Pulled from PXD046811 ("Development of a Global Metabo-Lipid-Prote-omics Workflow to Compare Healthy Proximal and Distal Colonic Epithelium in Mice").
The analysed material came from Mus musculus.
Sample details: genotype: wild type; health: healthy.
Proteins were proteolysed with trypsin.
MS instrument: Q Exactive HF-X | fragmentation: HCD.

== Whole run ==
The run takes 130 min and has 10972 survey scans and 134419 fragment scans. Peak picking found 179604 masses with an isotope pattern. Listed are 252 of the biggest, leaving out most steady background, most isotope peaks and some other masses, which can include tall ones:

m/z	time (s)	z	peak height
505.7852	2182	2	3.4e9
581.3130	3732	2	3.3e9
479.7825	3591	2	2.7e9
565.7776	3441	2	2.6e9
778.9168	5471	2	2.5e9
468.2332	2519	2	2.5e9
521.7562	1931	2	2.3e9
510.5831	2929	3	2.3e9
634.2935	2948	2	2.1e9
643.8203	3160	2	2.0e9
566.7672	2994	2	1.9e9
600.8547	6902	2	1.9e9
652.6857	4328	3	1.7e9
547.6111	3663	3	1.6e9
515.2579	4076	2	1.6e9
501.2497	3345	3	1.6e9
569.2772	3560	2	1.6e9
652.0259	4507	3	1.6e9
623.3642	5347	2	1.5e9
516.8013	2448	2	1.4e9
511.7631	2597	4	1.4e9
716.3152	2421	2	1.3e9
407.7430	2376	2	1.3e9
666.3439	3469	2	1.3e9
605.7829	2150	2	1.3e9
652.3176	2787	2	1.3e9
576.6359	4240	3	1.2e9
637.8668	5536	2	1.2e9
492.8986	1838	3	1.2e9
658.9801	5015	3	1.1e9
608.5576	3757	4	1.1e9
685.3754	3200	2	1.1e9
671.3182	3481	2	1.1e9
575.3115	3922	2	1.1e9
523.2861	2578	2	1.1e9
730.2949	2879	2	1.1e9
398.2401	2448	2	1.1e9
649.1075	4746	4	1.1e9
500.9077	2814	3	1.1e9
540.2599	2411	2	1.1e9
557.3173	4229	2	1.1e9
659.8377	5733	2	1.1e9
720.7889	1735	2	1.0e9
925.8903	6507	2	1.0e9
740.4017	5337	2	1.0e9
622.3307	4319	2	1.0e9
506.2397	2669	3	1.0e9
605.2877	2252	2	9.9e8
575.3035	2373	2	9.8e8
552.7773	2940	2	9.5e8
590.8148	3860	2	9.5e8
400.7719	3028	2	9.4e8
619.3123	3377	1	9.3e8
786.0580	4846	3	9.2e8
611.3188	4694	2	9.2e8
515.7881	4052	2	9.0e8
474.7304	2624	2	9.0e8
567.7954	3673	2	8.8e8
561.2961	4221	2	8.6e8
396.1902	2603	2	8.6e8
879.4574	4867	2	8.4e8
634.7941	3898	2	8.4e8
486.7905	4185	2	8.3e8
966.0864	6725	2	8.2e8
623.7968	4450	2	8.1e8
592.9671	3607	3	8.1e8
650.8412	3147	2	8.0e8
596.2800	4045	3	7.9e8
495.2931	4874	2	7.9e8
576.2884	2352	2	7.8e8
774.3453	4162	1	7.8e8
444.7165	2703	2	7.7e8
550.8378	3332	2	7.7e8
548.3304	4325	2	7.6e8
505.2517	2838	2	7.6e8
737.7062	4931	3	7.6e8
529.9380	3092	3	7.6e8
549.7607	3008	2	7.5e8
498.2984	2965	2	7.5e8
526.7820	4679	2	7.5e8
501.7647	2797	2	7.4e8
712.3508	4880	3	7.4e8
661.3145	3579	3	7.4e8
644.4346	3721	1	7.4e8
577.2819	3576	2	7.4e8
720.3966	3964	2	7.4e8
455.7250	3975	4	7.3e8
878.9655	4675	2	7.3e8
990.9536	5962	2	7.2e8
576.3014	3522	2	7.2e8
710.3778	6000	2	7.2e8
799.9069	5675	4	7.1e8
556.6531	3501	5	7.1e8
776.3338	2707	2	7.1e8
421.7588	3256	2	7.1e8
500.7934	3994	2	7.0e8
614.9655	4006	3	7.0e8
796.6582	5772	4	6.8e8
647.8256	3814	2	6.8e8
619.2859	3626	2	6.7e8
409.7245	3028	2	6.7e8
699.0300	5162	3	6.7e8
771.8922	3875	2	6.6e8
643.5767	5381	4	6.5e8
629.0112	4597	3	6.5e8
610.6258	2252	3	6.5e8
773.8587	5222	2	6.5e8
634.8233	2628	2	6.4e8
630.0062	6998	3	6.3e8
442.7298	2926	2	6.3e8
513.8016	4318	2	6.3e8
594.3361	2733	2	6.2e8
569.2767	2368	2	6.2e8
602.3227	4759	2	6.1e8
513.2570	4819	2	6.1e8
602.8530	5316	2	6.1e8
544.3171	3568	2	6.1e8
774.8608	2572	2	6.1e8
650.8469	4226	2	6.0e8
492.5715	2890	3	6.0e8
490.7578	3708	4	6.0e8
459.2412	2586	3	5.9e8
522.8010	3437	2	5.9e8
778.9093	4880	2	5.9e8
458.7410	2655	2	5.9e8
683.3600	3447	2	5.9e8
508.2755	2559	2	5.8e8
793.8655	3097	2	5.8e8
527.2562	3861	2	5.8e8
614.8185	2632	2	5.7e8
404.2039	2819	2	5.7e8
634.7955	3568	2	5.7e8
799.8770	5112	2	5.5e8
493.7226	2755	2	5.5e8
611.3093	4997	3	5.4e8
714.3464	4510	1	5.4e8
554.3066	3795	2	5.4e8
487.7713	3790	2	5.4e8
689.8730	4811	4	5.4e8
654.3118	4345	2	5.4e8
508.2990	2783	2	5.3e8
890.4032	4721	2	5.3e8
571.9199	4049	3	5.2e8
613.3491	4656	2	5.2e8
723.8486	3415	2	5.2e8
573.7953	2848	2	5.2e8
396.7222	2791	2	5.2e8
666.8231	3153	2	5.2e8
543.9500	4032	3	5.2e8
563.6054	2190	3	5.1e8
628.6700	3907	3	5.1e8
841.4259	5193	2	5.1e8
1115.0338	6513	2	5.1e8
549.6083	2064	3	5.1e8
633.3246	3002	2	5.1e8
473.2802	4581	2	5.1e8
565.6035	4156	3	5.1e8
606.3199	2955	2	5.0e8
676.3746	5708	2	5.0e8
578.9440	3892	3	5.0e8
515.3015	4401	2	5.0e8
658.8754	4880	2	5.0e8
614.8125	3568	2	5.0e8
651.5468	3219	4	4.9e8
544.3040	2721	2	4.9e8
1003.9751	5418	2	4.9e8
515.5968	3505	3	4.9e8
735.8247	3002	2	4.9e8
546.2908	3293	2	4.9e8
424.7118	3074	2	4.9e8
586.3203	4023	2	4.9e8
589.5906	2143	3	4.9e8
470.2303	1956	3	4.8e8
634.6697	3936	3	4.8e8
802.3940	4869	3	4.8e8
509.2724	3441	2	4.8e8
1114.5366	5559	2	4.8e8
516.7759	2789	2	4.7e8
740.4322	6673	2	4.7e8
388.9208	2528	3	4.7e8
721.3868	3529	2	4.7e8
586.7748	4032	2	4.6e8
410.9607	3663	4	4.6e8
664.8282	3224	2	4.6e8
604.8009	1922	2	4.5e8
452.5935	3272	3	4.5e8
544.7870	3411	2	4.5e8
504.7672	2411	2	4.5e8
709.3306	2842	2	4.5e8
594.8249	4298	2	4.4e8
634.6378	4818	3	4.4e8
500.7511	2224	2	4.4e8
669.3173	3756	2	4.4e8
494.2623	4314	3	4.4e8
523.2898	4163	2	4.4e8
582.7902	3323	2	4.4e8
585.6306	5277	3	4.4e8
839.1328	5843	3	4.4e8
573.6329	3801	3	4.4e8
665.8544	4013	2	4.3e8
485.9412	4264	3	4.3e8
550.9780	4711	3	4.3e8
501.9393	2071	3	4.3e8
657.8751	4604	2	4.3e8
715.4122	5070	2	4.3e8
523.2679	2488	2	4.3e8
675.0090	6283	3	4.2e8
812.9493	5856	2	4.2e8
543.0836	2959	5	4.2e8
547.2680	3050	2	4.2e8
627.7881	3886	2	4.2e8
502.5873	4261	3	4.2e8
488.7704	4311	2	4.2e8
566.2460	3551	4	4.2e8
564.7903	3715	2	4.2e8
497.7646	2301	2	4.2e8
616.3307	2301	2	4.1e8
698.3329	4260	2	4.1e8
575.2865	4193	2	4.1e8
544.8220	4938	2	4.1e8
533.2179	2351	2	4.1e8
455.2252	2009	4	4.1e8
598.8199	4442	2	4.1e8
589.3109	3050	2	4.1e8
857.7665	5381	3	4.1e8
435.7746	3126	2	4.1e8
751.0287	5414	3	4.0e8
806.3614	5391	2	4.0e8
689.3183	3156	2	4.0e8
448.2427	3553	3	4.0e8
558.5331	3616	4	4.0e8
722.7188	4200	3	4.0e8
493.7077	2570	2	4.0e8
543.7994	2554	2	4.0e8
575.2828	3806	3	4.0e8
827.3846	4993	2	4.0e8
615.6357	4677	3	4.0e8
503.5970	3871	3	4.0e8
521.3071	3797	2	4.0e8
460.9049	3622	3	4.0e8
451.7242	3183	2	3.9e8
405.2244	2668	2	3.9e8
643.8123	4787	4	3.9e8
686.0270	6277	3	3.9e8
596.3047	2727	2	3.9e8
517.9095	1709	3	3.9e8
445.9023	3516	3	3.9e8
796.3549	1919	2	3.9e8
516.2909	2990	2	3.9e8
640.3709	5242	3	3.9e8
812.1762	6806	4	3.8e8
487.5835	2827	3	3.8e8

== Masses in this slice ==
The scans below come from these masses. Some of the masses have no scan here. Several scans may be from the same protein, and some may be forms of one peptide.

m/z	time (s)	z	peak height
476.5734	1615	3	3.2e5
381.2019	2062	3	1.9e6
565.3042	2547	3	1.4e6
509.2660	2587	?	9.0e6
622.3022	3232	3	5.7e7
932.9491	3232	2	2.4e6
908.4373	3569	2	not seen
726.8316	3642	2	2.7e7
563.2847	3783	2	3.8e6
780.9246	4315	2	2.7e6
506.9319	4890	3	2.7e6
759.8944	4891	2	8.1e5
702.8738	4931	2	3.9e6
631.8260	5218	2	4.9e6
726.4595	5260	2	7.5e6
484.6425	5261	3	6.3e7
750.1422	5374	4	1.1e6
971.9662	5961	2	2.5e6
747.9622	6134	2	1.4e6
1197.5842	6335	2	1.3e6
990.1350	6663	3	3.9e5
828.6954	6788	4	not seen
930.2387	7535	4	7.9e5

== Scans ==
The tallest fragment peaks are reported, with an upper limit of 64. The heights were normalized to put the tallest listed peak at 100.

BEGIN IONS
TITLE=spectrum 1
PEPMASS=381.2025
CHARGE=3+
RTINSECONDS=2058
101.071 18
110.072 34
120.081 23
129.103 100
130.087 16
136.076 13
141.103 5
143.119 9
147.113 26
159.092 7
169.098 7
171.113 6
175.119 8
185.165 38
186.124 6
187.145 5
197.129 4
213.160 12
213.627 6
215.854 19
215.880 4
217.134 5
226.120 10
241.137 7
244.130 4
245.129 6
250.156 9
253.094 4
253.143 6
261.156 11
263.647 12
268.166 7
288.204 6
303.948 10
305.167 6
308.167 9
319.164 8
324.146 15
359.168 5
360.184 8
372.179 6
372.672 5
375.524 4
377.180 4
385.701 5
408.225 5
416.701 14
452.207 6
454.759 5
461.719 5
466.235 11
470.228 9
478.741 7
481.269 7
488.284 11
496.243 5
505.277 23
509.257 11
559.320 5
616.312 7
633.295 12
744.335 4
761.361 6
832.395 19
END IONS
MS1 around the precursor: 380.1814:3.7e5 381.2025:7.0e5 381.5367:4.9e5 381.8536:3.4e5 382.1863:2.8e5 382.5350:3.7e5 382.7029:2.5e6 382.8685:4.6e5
Best candidate: GKWHQPFNK 99%
From: Leukocyte elastase inhibitor (Serpinb9, O08797)
Fragment matches: y1 (147.11) | y2 (261.16) | y3 (408.23) | y4 (505.28) | y4++ (253.14) | y6++ (385.70) | y7++ (478.74) | b2 (186.12) | b4 (509.26) | b5++ (319.16) | y1-H2O (129.10) | y1-NH3 (130.09) | y2-NH3 (244.13) | y5-NH3 (616.31) | y7-NH3++ (470.23) | b2-NH3 (169.10) | a4 (481.27) | precursor-NH3+++ (375.52) | int WHQ (452.21) | immonium Q (101.07) | immonium H (110.07) | immonium F (120.08) | immonium W (159.09)

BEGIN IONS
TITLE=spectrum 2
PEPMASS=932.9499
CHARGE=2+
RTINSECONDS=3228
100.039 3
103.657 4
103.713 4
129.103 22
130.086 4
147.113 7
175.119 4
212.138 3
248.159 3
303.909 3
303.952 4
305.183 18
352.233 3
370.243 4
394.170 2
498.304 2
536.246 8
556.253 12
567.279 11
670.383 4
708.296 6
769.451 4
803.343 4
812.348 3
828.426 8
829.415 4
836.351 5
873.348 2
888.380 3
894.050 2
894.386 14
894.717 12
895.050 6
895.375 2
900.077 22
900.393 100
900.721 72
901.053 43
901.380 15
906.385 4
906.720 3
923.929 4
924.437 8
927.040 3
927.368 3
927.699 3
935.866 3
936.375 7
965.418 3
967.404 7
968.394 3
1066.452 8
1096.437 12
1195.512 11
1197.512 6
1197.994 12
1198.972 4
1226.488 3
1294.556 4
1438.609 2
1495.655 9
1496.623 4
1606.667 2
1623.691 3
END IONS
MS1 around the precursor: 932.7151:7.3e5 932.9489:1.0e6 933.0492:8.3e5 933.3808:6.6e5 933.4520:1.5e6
Best candidate: KIQGGSVVEMQGDEMTR 99%
From: Isocitrate dehydrogenase [NADP] cytoplasmic (Idh1, O88844)
Fragment matches: y1 (175.12) | y4 (536.25) | y6 (708.30) | y7 (836.35) | y8 (967.40) | y9 (1096.44) | y10 (1195.51) | y11 (1294.56) | y13 (1438.61) | y14 (1495.66) | y15 (1623.69) | y15++ (812.35) | b3 (370.24) | b7 (670.38) | b8 (769.45) | y15-NH3 (1606.67) | y15-H2O++ (803.34) | b3-H2O (352.23) | precursor-H2O++ (923.93) | precursor-NH3++ (924.44)

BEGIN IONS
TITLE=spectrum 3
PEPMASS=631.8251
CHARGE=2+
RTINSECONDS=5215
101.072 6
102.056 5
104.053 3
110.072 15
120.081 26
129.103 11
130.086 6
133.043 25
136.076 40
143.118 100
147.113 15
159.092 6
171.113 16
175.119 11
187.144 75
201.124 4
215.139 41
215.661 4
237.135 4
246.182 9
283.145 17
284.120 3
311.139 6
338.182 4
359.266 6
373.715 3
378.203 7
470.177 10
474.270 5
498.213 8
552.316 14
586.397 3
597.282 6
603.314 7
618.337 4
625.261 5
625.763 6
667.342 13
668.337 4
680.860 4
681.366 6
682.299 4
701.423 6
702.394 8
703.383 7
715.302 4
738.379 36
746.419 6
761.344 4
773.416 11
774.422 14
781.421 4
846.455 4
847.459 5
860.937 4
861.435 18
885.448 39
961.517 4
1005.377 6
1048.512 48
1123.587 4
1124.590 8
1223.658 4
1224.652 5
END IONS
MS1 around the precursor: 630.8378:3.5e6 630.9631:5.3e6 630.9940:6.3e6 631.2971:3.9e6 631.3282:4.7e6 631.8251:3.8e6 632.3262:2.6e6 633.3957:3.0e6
Best candidate: TLYFADTYLR 99%
From: LLGL scribble cell polarity complex component 2 (Llgl2, Q3TJ91)
Fragment matches: y1 (175.12) | y4 (552.32) | y5 (667.34) | y6 (738.38) | y7 (885.45) | y8 (1048.51) | b2 (215.14) | b3 (378.20) | a2 (187.14) | int YF-CO (283.15) | int YF (311.14) | immonium F (120.08) | immonium Y (136.08)

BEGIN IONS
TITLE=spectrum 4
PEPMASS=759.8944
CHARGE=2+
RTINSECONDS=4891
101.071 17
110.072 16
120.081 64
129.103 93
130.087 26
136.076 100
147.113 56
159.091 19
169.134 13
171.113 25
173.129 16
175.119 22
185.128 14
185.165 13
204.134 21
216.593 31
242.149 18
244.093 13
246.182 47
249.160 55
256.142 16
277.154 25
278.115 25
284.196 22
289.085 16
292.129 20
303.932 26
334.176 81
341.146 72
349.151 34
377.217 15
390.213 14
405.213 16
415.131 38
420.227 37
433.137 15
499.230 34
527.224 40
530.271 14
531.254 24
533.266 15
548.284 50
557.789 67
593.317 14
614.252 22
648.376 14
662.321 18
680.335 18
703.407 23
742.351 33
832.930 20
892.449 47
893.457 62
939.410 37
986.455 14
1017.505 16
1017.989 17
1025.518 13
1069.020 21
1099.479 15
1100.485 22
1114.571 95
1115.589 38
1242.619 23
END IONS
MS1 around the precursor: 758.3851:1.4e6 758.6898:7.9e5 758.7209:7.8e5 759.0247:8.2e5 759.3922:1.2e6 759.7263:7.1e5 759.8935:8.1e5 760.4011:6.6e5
Best candidate: LYGAPGVEFMGLHK 90%
From: LLGL scribble cell polarity complex component 2 (Llgl2, Q3TJ91)
Fragment matches: y1 (147.11) | y10 (1114.57) | y10++ (557.79) | y12 (1242.62) | b2 (277.15) | b3 (334.18) | b4 (405.21) | y1-H2O (129.10) | y1-NH3 (130.09) | a2 (249.16) | a4 (377.22) | int YGA (292.13) | immonium H (110.07) | immonium F (120.08) | immonium Y (136.08)

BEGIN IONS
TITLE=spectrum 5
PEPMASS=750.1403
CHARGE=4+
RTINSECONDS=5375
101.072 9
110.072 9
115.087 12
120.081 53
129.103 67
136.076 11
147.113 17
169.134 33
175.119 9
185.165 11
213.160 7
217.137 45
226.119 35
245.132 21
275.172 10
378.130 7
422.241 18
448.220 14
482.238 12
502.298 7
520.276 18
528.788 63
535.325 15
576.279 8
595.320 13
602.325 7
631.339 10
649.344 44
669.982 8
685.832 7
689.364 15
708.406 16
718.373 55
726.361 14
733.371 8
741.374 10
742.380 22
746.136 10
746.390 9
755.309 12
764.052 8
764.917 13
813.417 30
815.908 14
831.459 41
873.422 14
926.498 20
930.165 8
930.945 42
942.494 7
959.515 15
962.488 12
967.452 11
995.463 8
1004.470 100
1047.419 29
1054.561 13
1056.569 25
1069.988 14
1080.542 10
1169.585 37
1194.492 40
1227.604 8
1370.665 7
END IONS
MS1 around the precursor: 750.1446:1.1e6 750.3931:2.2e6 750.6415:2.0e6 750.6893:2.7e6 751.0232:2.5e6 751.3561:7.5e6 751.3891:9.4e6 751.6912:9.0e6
Best candidate: RVFEMVEALQEHPRDPNQILIGYSR 90%
From: LLGL scribble cell polarity complex component 2 (Llgl2, Q3TJ91)
Fragment matches: y1 (175.12) | y4 (482.24) | y5 (595.32) | y6 (708.41) | y13++ (764.92) | b8 (962.49) | b18+++ (726.36) | b19+++ (764.05) | b7-H2O (873.42) | immonium Q (101.07) | immonium H (110.07) | immonium F (120.08) | immonium Y (136.08)

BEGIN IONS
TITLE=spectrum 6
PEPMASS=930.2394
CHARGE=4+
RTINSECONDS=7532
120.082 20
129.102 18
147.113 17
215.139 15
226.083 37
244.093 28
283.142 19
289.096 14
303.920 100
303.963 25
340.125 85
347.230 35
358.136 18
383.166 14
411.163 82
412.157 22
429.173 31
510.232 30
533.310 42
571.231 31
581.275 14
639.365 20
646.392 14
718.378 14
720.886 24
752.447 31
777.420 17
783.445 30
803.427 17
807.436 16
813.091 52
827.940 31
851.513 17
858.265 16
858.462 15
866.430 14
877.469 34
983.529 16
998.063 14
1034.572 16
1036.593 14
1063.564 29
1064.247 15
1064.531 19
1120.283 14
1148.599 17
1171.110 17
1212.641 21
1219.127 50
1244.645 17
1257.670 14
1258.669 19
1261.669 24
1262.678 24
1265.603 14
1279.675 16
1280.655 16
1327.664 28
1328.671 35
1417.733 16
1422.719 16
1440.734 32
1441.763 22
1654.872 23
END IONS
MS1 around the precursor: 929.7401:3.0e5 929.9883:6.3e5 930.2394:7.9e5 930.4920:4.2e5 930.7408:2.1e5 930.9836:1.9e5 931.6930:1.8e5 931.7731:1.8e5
Best candidate: ENNAVLQIHFLPGQC[Carbamidomethyl]QLVTLLDDNSLHLWSLK picked at isotope +2 99%
From: LLGL scribble cell polarity complex component 2 (Llgl2, Q3TJ91)
Fragment matches: y1 (147.11) | y3 (347.23) | y4 (533.31) | y5 (646.39) | y6 (783.45) | y10 (1212.64) | y11 (1327.66) | y12 (1440.73) | y12++ (720.89) | y13++ (777.42) | y14 (1654.87) | y14++ (827.94) | y15++ (877.47) | y17++ (998.06) | y21++ (1219.13) | y21+++ (813.09) | y24++ (1417.73) | y27+++ (1063.56) | y29+++ (1120.28) | b2 (244.09) | b3 (358.14) | b4 (429.17) | b11 (1279.68) | y1-H2O (129.10) | y12-H2O (1422.72) | b2-H2O (226.08) | b3-H2O (340.13) | b4-H2O (411.16) | b5-H2O (510.23) | b10-H2O (1148.60) | b11-H2O (1261.67) | int TL (215.14) | int PGQ (283.14) | int QC[Carbamidomethyl] (289.10) | int PGQC[Carbamidomethyl]Q (571.23) | immonium F (120.08) | b11-H2O isotope (1262.68) | y11 isotope (1328.67)

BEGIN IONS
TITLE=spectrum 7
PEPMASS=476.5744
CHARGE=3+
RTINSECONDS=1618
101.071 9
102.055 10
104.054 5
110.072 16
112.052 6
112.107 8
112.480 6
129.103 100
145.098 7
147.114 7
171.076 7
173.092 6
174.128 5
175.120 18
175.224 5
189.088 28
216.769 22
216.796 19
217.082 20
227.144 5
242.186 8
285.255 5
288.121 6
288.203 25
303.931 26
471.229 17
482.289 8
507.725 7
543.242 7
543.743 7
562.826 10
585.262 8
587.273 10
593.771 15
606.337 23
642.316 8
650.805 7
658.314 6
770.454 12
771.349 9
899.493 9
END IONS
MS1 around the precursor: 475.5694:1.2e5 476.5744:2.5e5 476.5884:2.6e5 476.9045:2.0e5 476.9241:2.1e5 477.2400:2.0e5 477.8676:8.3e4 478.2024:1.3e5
Best candidate: LKTANEEC[Carbamidomethyl]GHLR 99%
From: FYVE and coiled-coil domain-containing protein 1 (Fyco1, Q8VDC1)
Fragment matches: y1 (175.12) | y2 (288.20) | y4 (482.29) | y5 (642.32) | y6 (771.35) | y8++ (507.73) | y9++ (543.24) | y10++ (593.77) | b2 (242.19) | y10-NH3++ (585.26) | immonium E (102.06) | immonium H (110.07) | y9++ isotope (543.74)

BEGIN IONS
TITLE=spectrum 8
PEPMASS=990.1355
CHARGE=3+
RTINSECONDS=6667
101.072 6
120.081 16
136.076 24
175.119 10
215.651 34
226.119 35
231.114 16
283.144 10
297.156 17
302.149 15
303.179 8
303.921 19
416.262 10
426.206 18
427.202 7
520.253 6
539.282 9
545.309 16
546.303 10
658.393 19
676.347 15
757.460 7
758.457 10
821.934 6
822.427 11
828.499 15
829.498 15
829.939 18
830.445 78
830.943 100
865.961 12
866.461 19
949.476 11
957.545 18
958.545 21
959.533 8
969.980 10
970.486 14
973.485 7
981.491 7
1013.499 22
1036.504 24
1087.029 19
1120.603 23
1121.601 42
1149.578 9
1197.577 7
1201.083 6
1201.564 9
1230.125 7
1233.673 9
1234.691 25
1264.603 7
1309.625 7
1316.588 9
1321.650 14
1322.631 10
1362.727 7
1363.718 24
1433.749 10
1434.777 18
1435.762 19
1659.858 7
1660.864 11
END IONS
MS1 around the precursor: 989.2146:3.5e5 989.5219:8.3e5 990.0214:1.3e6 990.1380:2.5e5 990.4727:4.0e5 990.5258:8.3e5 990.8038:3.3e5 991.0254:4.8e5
Best candidate: STYDTDLFSPLLDAIHQSC[Carbamidomethyl]GAPPYSGR 90%
From: Alanine--tRNA ligase, mitochondrial (Aars2, Q14CH7)
Fragment matches: y1 (175.12) | y6 (676.35) | y12 (1316.59) | y18++ (969.98) | y19++ (1013.50) | y20++ (1087.03) | y22++ (1201.08) | y3-NH3 (302.15) | immonium Q (101.07) | immonium F (120.08) | immonium Y (136.08) | y18++ isotope (970.49)

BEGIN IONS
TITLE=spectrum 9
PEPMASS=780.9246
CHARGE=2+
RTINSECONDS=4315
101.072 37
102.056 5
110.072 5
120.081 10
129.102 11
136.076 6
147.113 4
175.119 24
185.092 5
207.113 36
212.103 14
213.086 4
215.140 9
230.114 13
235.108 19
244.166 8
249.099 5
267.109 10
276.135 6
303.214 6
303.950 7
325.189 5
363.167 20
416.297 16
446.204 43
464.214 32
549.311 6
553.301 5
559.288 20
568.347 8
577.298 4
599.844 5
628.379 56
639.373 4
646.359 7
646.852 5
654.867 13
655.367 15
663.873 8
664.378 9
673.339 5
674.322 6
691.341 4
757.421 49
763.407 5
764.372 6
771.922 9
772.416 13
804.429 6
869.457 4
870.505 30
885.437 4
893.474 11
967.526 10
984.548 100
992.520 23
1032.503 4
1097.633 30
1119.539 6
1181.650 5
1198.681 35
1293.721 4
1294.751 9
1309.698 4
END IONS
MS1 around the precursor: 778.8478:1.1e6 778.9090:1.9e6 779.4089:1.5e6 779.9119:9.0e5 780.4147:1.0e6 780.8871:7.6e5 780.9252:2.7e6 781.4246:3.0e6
Best candidate: SFQTINIEPDIKR 99%
From: Glutathione peroxidase 2 (Gpx2, Q9JHC0)
Fragment matches: y1 (175.12) | y2 (303.21) | y3 (416.30) | y5 (628.38) | y6 (757.42) | y7 (870.51) | y8 (984.55) | y9 (1097.63) | y10 (1198.68) | y10++ (599.84) | y11++ (663.87) | b2 (235.11) | b3 (363.17) | b4 (464.21) | b5 (577.30) | b6 (691.34) | b7 (804.43) | y8-NH3 (967.53) | y10-NH3 (1181.65) | y11-H2O++ (654.87) | b4-H2O (446.20) | b5-H2O (559.29) | b6-NH3 (674.32) | a2 (207.11) | precursor-H2O++ (771.92) | precursor-NH3++ (772.42) | int PD-CO (185.09) | int QT-H2O (212.10) | int PD (213.09) | int TI (215.14) | int QT (230.11) | int FQ (276.14) | immonium Q (101.07) | immonium E (102.06) | immonium F (120.08) | y11-H2O++ isotope (655.37) | y11++ isotope (664.38)

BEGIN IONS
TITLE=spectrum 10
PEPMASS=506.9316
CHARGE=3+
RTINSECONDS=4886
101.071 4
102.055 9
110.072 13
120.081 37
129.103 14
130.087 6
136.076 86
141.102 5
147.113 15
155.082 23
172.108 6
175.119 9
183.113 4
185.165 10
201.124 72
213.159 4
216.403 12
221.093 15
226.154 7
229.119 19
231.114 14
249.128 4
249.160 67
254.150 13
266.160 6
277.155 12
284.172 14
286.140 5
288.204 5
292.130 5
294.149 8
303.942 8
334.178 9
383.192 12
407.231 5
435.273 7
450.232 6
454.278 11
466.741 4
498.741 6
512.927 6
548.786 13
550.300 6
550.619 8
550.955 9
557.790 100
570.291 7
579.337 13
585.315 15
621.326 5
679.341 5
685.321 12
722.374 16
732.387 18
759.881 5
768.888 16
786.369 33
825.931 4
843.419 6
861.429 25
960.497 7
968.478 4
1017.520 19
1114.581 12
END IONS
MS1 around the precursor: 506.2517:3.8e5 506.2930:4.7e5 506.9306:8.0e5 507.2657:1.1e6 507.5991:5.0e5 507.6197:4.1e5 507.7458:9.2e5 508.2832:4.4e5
The same neutral mass as scan 4, at another charge and at about the same time. The peaks in common include that scan's b2, b3, y1, y10 and y10++.
Best candidate: LYGAPGVEFMGLHK 99%
From: LLGL scribble cell polarity complex component 2 (Llgl2, Q3TJ91)
Fragment matches: y1 (147.11) | y2 (284.17) | y4 (454.28) | y5 (585.32) | y6 (732.39) | y7 (861.43) | y8 (960.50) | y9 (1017.52) | y10 (1114.58) | y10++ (557.79) | b2 (277.16) | b3 (334.18) | y1-H2O (129.10) | y1-NH3 (130.09) | y2-H2O (266.16) | y7-H2O (843.42) | y10-H2O++ (548.79) | a2 (249.16) | int PG (155.08) | int VE-CO (201.12) | int YG (221.09) | int VE (229.12) | int PGV (254.15) | int GVE (286.14) | int YGA (292.13) | int PGVE (383.19) | immonium E (102.06) | immonium H (110.07) | immonium F (120.08) | immonium Y (136.08)

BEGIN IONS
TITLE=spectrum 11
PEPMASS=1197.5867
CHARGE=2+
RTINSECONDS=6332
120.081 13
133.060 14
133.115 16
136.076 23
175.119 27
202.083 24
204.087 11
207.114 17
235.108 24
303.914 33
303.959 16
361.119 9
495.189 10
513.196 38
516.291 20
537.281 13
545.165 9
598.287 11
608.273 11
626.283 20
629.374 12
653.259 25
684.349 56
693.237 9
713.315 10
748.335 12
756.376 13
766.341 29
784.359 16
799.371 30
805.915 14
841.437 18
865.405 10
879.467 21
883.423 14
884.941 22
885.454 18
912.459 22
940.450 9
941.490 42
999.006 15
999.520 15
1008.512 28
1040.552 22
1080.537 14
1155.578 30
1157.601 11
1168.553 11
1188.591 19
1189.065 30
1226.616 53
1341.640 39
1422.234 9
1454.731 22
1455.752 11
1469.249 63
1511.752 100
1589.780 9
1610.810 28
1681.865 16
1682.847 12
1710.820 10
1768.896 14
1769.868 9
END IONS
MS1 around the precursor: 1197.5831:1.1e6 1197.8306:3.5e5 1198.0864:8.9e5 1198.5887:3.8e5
Best candidate: SFYDLSAVGLDGEKIDFNTFR 99%
From: a variant or close relative of Glutathione peroxidase 2 (Gpx2, Q9JHC0)
Fragment matches: y1 (175.12) | y4 (537.28) | y5 (684.35) | y6 (799.37) | y7 (912.46) | y8 (1040.55) | y10 (1226.62) | y11 (1341.64) | y12 (1454.73) | y13 (1511.75) | y13++ (756.38) | y14 (1610.81) | y14++ (805.92) | y15 (1681.87) | y15++ (841.44) | y16 (1768.90) | y16++ (884.94) | y17++ (941.49) | y18++ (999.01) | y19++ (1080.54) | b2 (235.11) | b4 (513.20) | b5 (626.28) | b6 (713.32) | b7 (784.36) | b8 (883.42) | b9 (940.45) | b11 (1168.55) | b16 (1710.82) | b4-H2O (495.19) | b5-H2O (608.27) | b7-H2O (766.34) | b8-H2O (865.41) | a2 (207.11) | a5 (598.29) | precursor-H2O++ (1188.59) | precursor-NH3++ (1189.07) | immonium F (120.08) | immonium Y (136.08)

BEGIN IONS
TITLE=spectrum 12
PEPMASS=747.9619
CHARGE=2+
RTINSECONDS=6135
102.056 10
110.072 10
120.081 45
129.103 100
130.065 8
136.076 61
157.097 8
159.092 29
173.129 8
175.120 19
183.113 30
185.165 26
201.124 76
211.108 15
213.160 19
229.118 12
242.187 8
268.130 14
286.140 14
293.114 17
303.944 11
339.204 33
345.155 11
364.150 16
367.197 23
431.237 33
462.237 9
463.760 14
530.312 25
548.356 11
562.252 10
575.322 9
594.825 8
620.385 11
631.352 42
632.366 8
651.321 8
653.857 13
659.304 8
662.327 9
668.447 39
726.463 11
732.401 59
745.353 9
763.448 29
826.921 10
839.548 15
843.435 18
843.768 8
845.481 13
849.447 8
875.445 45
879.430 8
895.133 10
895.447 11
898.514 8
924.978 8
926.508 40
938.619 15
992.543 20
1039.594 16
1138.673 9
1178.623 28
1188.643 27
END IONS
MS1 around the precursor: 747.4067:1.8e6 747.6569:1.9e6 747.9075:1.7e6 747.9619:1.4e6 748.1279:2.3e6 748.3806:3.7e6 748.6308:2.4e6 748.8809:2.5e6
Best candidate: LVTGWVK[Carbamyl]PIIIGR 40%
From: Isocitrate dehydrogenase [NADP] cytoplasmic (Idh1, O88844), if the peptide is right
Fragment matches: y1 (175.12) | y6 (668.45) | y7 (839.55) | y8 (938.62) | b2 (213.16) | a2 (185.17) | immonium W (159.09)

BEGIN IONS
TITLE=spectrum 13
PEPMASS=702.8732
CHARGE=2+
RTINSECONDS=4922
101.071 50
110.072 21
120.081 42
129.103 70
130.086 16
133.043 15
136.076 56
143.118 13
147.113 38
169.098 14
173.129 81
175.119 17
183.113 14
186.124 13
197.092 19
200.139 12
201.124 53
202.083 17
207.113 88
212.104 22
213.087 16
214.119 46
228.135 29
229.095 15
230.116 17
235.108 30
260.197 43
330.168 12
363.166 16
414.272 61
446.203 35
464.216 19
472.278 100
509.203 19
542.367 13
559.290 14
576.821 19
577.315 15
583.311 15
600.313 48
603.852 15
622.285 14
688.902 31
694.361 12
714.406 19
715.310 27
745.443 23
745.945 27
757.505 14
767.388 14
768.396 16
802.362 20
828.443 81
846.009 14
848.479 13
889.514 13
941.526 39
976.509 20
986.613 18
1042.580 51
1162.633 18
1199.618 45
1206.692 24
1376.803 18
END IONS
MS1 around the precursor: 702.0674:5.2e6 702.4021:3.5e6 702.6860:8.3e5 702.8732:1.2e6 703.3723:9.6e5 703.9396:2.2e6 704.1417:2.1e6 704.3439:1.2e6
Against scan 9, the neutral mass is about 156.10 Da lighter. The peaks in common include scan 9's b2, b3 and b4. Moved by the same mass: that scan's y2 to 147.11 (y1 here), y3 to 260.20 (y2 here), y5 to 472.28 (y4 here), y7 to 714.41 (y6 here), y8 to 828.44 (y7 here).
Best candidate: SFQTINIEPDIK 99%
From: Glutathione peroxidase 2 (Gpx2, Q9JHC0)
Fragment matches: y1 (147.11) | y2 (260.20) | y4 (472.28) | y6 (714.41) | y7 (828.44) | y8 (941.53) | y9 (1042.58) | b2 (235.11) | b3 (363.17) | b4 (464.22) | y1-H2O (129.10) | y1-NH3 (130.09) | y5-H2O (583.31) | y10-H2O++ (576.82) | y10-NH3++ (577.32) | b4-H2O (446.20) | b5-H2O (559.29) | a2 (207.11) | precursor-NH3++ (694.36) | immonium Q (101.07) | immonium F (120.08)

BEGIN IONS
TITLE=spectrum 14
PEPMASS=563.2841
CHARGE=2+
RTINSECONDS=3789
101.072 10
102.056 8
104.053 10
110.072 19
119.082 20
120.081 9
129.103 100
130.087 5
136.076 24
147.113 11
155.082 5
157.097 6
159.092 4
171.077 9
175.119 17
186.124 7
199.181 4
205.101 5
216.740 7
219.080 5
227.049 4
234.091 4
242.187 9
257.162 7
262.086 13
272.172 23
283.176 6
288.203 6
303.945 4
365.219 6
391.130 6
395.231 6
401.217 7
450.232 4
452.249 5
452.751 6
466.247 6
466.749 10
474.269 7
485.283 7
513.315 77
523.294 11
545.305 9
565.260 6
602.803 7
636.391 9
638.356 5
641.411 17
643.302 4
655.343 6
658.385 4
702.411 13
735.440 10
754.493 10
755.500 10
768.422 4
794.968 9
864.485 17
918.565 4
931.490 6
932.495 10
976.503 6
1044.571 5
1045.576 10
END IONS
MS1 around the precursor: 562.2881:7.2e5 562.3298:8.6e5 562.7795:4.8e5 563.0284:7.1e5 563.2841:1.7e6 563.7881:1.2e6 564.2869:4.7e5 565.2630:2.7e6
Best candidate: TC[Carbamidomethyl]EVLQTFK 90%
From: Leukocyte elastase inhibitor (Serpinb9, O08797)
Fragment matches: y1 (147.11) | y3 (395.23) | y4 (523.29) | y6 (735.44) | y7 (864.49) | b2 (262.09) | b3 (391.13) | y1-H2O (129.10) | y1-NH3 (130.09) | a2 (234.09) | immonium Q (101.07) | immonium E (102.06) | immonium F (120.08)

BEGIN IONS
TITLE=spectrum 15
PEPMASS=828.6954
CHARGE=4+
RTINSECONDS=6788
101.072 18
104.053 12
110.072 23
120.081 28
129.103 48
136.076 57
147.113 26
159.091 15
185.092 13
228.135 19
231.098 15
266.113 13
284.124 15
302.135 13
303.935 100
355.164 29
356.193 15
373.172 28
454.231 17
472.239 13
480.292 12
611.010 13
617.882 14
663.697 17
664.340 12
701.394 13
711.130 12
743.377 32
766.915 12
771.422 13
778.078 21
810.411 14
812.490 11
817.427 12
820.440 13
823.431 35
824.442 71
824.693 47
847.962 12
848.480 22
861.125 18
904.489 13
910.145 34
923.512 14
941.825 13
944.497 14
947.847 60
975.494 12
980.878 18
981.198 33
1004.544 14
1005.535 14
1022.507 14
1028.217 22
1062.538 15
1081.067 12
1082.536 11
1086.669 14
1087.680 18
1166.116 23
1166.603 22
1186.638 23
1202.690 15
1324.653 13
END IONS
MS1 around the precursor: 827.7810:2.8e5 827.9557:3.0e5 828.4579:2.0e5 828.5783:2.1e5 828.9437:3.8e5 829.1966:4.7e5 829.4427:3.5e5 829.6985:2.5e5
Best candidate: no reliable match

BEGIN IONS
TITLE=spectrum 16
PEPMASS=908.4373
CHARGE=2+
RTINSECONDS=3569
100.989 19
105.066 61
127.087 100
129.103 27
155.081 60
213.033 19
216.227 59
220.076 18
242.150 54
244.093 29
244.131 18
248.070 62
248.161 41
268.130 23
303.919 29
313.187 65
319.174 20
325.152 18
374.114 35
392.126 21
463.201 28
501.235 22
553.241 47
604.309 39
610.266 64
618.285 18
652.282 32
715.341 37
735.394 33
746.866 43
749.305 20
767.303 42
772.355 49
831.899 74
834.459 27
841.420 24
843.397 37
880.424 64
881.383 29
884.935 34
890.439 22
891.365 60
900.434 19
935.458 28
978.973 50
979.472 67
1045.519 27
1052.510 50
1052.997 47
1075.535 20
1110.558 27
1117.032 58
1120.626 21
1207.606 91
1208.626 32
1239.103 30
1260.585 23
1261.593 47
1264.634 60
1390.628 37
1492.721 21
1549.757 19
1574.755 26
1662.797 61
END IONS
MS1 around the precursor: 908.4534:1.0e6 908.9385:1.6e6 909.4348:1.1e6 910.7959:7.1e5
Best candidate: unidentified

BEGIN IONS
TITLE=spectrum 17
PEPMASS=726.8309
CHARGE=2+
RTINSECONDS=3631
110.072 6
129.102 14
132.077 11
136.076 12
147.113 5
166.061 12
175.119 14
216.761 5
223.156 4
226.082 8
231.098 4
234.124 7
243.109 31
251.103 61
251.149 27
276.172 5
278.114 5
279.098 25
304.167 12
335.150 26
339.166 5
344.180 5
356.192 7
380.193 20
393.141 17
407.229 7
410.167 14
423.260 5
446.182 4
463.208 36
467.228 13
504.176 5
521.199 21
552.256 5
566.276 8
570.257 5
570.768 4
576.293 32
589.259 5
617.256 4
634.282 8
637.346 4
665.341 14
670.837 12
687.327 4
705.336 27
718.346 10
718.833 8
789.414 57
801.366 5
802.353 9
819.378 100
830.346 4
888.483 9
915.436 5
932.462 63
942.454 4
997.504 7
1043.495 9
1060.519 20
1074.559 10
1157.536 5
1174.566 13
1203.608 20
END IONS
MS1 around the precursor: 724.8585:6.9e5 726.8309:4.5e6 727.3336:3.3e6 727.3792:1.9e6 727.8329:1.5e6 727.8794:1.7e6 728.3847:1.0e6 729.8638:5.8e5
Best candidate: DYNQLNELQC[Carbamidomethyl]R 99%
From: Glutathione peroxidase 2 (Gpx2, Q9JHC0)
Fragment matches: y1 (175.12) | y2 (335.15) | y3 (463.21) | y4 (576.29) | y5 (705.34) | y6 (819.38) | y7 (932.46) | y8 (1060.52) | y9 (1174.57) | b2 (279.10) | b3 (393.14) | b4 (521.20) | b5 (634.28) | y3-NH3 (446.18) | y5-H2O (687.33) | y6-H2O (801.37) | y6-NH3 (802.35) | y7-NH3 (915.44) | y8-NH3 (1043.50) | y9-NH3 (1157.54) | b4-NH3 (504.18) | b5-NH3 (617.26) | a2 (251.10) | int NQ (243.11) | int YN (278.11) | int NQL (356.19) | immonium Y (136.08)
Likely also present: IHEWVPPSTPYK, 2+, precursor 727.37. Ions: y1 (147.11) | b2 (251.15) | b3 (380.19) | y3 (407.23) | b4 (566.28) | b5 (665.34) | y7 (789.41) | y8 (888.48) | y9 (1074.56) | y10 (1203.61)

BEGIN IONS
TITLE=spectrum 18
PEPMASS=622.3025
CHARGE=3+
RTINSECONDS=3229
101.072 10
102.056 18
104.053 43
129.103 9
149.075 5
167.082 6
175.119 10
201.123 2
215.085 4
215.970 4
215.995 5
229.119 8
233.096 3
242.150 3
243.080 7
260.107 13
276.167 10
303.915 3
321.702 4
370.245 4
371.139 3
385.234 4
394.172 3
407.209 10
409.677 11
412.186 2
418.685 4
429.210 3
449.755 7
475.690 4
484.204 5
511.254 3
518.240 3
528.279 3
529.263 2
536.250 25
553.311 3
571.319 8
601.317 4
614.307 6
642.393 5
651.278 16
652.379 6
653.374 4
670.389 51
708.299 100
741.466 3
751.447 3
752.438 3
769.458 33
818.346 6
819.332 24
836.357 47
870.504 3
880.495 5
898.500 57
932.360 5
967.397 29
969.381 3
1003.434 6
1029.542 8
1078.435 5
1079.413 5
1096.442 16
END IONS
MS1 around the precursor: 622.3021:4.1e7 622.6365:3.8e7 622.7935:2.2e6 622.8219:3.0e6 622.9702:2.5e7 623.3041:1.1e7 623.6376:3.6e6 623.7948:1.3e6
Same neutral mass as scan 2, in a different charge state and at about the same time. The peaks in common include scan 2's b7, b8, y1, y4, y6, y7, y8 and y9.
Best candidate: KIQGGSVVEMQGDEMTR 99%
From: Isocitrate dehydrogenase [NADP] cytoplasmic (Idh1, O88844)
Fragment matches: y1 (175.12) | y2 (276.17) | y3 (407.21) | y4 (536.25) | y5 (651.28) | y6 (708.30) | y7 (836.36) | y7++ (418.69) | y8 (967.40) | y8++ (484.20) | y9 (1096.44) | b3 (370.25) | b6 (571.32) | b7 (670.39) | b8 (769.46) | b8++ (385.23) | b9 (898.50) | b9++ (449.76) | b10 (1029.54) | y4-H2O (518.24) | y7-H2O (818.35) | y7-NH3 (819.33) | y7-H2O++ (409.68) | y8-NH3++ (475.69) | y9-H2O (1078.44) | y9-NH3 (1079.41) | b6-H2O (553.31) | b7-H2O (652.38) | b8-H2O (751.45) | b8-NH3 (752.44) | b9-H2O (880.50) | a7 (642.39) | a8 (741.47) | a9 (870.50) | int VE-CO (201.12) | int MT-H2O (215.09) | int VE (229.12) | int MT (233.10) | int IQ (242.15) | int MQ (260.11) | immonium Q (101.07) | immonium E (102.06) | immonium M (104.05)

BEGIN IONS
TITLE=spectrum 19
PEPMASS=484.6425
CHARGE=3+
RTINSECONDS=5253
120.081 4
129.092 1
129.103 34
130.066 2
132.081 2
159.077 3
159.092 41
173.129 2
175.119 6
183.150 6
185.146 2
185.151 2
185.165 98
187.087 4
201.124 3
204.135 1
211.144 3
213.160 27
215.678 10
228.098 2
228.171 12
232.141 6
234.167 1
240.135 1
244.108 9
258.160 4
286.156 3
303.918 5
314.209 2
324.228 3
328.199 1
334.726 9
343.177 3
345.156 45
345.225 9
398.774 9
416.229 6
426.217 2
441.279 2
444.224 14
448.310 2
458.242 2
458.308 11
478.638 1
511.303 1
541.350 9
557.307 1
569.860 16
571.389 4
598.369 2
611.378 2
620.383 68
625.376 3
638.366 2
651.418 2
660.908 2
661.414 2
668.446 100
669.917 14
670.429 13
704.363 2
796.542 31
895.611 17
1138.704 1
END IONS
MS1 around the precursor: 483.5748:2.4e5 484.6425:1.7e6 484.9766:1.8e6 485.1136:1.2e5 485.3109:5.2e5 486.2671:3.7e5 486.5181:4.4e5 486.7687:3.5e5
Best candidate: LVTGWVKPIIIGR 99%
From: Isocitrate dehydrogenase [NADP] cytoplasmic (Idh1, O88844)
Fragment matches: y1 (175.12) | y2 (232.14) | y3 (345.23) | y4 (458.31) | y5 (571.39) | y6 (668.45) | y6++ (334.73) | y7 (796.54) | y7++ (398.77) | y8 (895.61) | y8++ (448.31) | y9++ (541.35) | y10 (1138.70) | y10++ (569.86) | y11++ (620.38) | y12++ (669.92) | b2 (213.16) | b3 (314.21) | b5 (557.31) | y3-NH3 (328.20) | y4-NH3 (441.28) | y6-NH3 (651.42) | y11-H2O++ (611.38) | y12-H2O++ (660.91) | b6-H2O (638.37) | a2 (185.17) | precursor-H2O+++ (478.64) | int TG (159.08) | int VT-CO (173.13) | int PI-CO (183.15) | int VT (201.12) | int PI (211.14) | int VK (228.17) | int GW (244.11) | int WV-CO (258.16) | int WV (286.16) | int PII (324.23) | int GWV (343.18) | int TGW (345.16) | int VTGW (444.22) | int WVKP (511.30) | immonium W (159.09) | y12-H2O++ isotope (661.41)

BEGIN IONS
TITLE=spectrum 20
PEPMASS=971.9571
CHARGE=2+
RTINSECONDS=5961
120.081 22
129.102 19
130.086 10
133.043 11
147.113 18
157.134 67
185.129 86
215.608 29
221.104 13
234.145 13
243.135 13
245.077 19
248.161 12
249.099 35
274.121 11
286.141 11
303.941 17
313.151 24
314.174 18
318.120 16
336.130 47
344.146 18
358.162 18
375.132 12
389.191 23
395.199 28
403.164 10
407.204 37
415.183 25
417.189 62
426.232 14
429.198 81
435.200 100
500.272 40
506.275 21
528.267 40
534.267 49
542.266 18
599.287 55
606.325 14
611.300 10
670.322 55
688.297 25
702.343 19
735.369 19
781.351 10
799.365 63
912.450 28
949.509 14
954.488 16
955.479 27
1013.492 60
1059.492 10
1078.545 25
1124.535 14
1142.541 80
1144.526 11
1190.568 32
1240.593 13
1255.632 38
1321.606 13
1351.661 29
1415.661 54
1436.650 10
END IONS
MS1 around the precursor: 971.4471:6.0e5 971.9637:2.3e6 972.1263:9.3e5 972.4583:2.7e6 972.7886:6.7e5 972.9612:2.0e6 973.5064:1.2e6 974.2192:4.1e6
Best candidate: ALEDVC[Carbamidomethyl]IETIEAGFM[Oxidation]TK 90%
From: Isocitrate dehydrogenase [NADP] cytoplasmic (Idh1, O88844)
Fragment matches: y1 (147.11) | y2 (248.16) | y3 (395.20) | y4 (542.27) | y5 (599.29) | y6 (670.32) | y7 (799.37) | y8 (912.45) | y9 (1013.49) | y10 (1142.54) | y11 (1255.63) | y12 (1415.66) | b2 (185.13) | b3 (314.17) | b4 (429.20) | b5 (528.27) | b6 (688.30) | y1-H2O (129.10) | y1-NH3 (130.09) | y6-CH4SO (606.33) | y7-CH4SO (735.37) | y7-H2O (781.35) | y10-CH4SO (1078.55) | y10-H2O (1124.54) | y12-CH4SO (1351.66) | a2 (157.13) | a5 (500.27) | int LE (243.14) | int ED (245.08) | int C[Carbamidomethyl]I (274.12) | int EDV (344.15) | int LED (358.16) | int DVC[Carbamidomethyl] (375.13) | int C[Carbamidomethyl]IE (403.16) | immonium F (120.08) | immonium C(cam) (133.04)

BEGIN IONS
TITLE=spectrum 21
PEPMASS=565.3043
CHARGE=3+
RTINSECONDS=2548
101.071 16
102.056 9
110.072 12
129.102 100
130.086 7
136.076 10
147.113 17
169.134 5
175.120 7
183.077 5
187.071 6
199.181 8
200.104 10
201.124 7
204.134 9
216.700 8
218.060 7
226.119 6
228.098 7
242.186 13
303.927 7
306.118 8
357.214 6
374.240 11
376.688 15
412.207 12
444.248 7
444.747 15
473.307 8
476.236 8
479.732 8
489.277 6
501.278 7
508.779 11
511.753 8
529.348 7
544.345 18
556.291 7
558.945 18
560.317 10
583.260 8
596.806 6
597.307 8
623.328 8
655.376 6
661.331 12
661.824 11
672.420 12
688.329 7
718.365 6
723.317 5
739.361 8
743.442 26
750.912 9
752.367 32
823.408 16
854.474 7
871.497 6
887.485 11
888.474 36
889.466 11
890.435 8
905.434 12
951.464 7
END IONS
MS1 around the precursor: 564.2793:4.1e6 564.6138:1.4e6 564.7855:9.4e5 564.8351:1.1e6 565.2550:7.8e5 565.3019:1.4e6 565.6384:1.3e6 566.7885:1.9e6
Best candidate: RPGGPTGEAQAQAVNIK 99%
From: LLGL scribble cell polarity complex component 2 (Llgl2, Q3TJ91)
Fragment matches: y1 (147.11) | y3 (374.24) | y4 (473.31) | y5 (544.35) | y7 (743.44) | y8 (871.50) | b7 (623.33) | b8 (752.37) | b8++ (376.69) | b9 (823.41) | b9++ (412.21) | b10 (951.46) | b10++ (476.24) | b11++ (511.75) | y1-H2O (129.10) | y1-NH3 (130.09) | y2-H2O (242.19) | y3-NH3 (357.21) | y6-NH3 (655.38) | y8-NH3 (854.47) | y11-NH3++ (556.29) | immonium Q (101.07) | immonium E (102.06)

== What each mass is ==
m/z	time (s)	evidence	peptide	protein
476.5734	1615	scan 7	LKTANEEC[Carbamidomethyl]GHLR	Fyco1
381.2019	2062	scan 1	GKWHQPFNK	Serpinb9
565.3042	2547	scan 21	RPGGPTGEAQAQAVNIK	Llgl2
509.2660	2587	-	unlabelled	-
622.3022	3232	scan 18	KIQGGSVVEMQGDEMTR	Idh1
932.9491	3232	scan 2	KIQGGSVVEMQGDEMTR	Idh1
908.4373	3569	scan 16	unlabelled	-
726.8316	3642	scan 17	DYNQLNELQC[Carbamidomethyl]R	Gpx2
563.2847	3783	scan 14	TC[Carbamidomethyl]EVLQTFK	Serpinb9
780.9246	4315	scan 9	SFQTINIEPDIKR	Gpx2
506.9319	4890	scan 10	LYGAPGVEFMGLHK	Llgl2
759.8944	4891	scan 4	LYGAPGVEFMGLHK	Llgl2
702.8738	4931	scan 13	SFQTINIEPDIK	Gpx2
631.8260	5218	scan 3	TLYFADTYLR	Llgl2
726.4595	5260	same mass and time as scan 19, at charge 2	LVTGWVKPIIIGR	Idh1
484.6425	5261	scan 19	LVTGWVKPIIIGR	Idh1
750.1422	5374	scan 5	RVFEMVEALQEHPRDPNQILIGYSR	Llgl2
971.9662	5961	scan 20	ALEDVC[Carbamidomethyl]IETIEAGFM[Oxidation]TK	Idh1
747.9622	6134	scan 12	LVTGWVK[Carbamyl]PIIIGR (only a guess)	Idh1, if the peptide is right
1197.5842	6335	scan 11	SFYDLSAVGLDGEKIDFNTFR	a variant or close relative of Gpx2
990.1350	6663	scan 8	STYDTDLFSPLLDAIHQSC[Carbamidomethyl]GAPPYSGR	Aars2
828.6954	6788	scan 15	unlabelled	-
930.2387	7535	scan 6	ENNAVLQIHFLPGQC[Carbamidomethyl]QLVTLLDDNSLHLWSLK picked at isotope +2	Llgl2

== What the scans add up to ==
- Scans 1 and 14: 2 peptides of Leukocyte elastase inhibitor (Serpinb9, O08797). These scans cover residues 97-105 and 169-177 of its 374 residues.
- Scans 2, 18, 19 and 20: 3 peptides of Isocitrate dehydrogenase [NADP] cytoplasmic (Idh1, O88844). These scans cover residues 4-20, 120-132 and 358-374 of its 414 residues. Scan 12 may belong here too.
- Scans 3, 4, 5, 6, 10 and 21: 5 peptides of LLGL scribble cell polarity complex component 2 (Llgl2, Q3TJ91). These scans cover residues 58-103, 186-210, 668-684 and 717-726 of its 1027 residues.
- Scans 9, 11, 13 and 17: 4 peptides of Glutathione peroxidase 2 (Gpx2, Q9JHC0) or of its close relatives.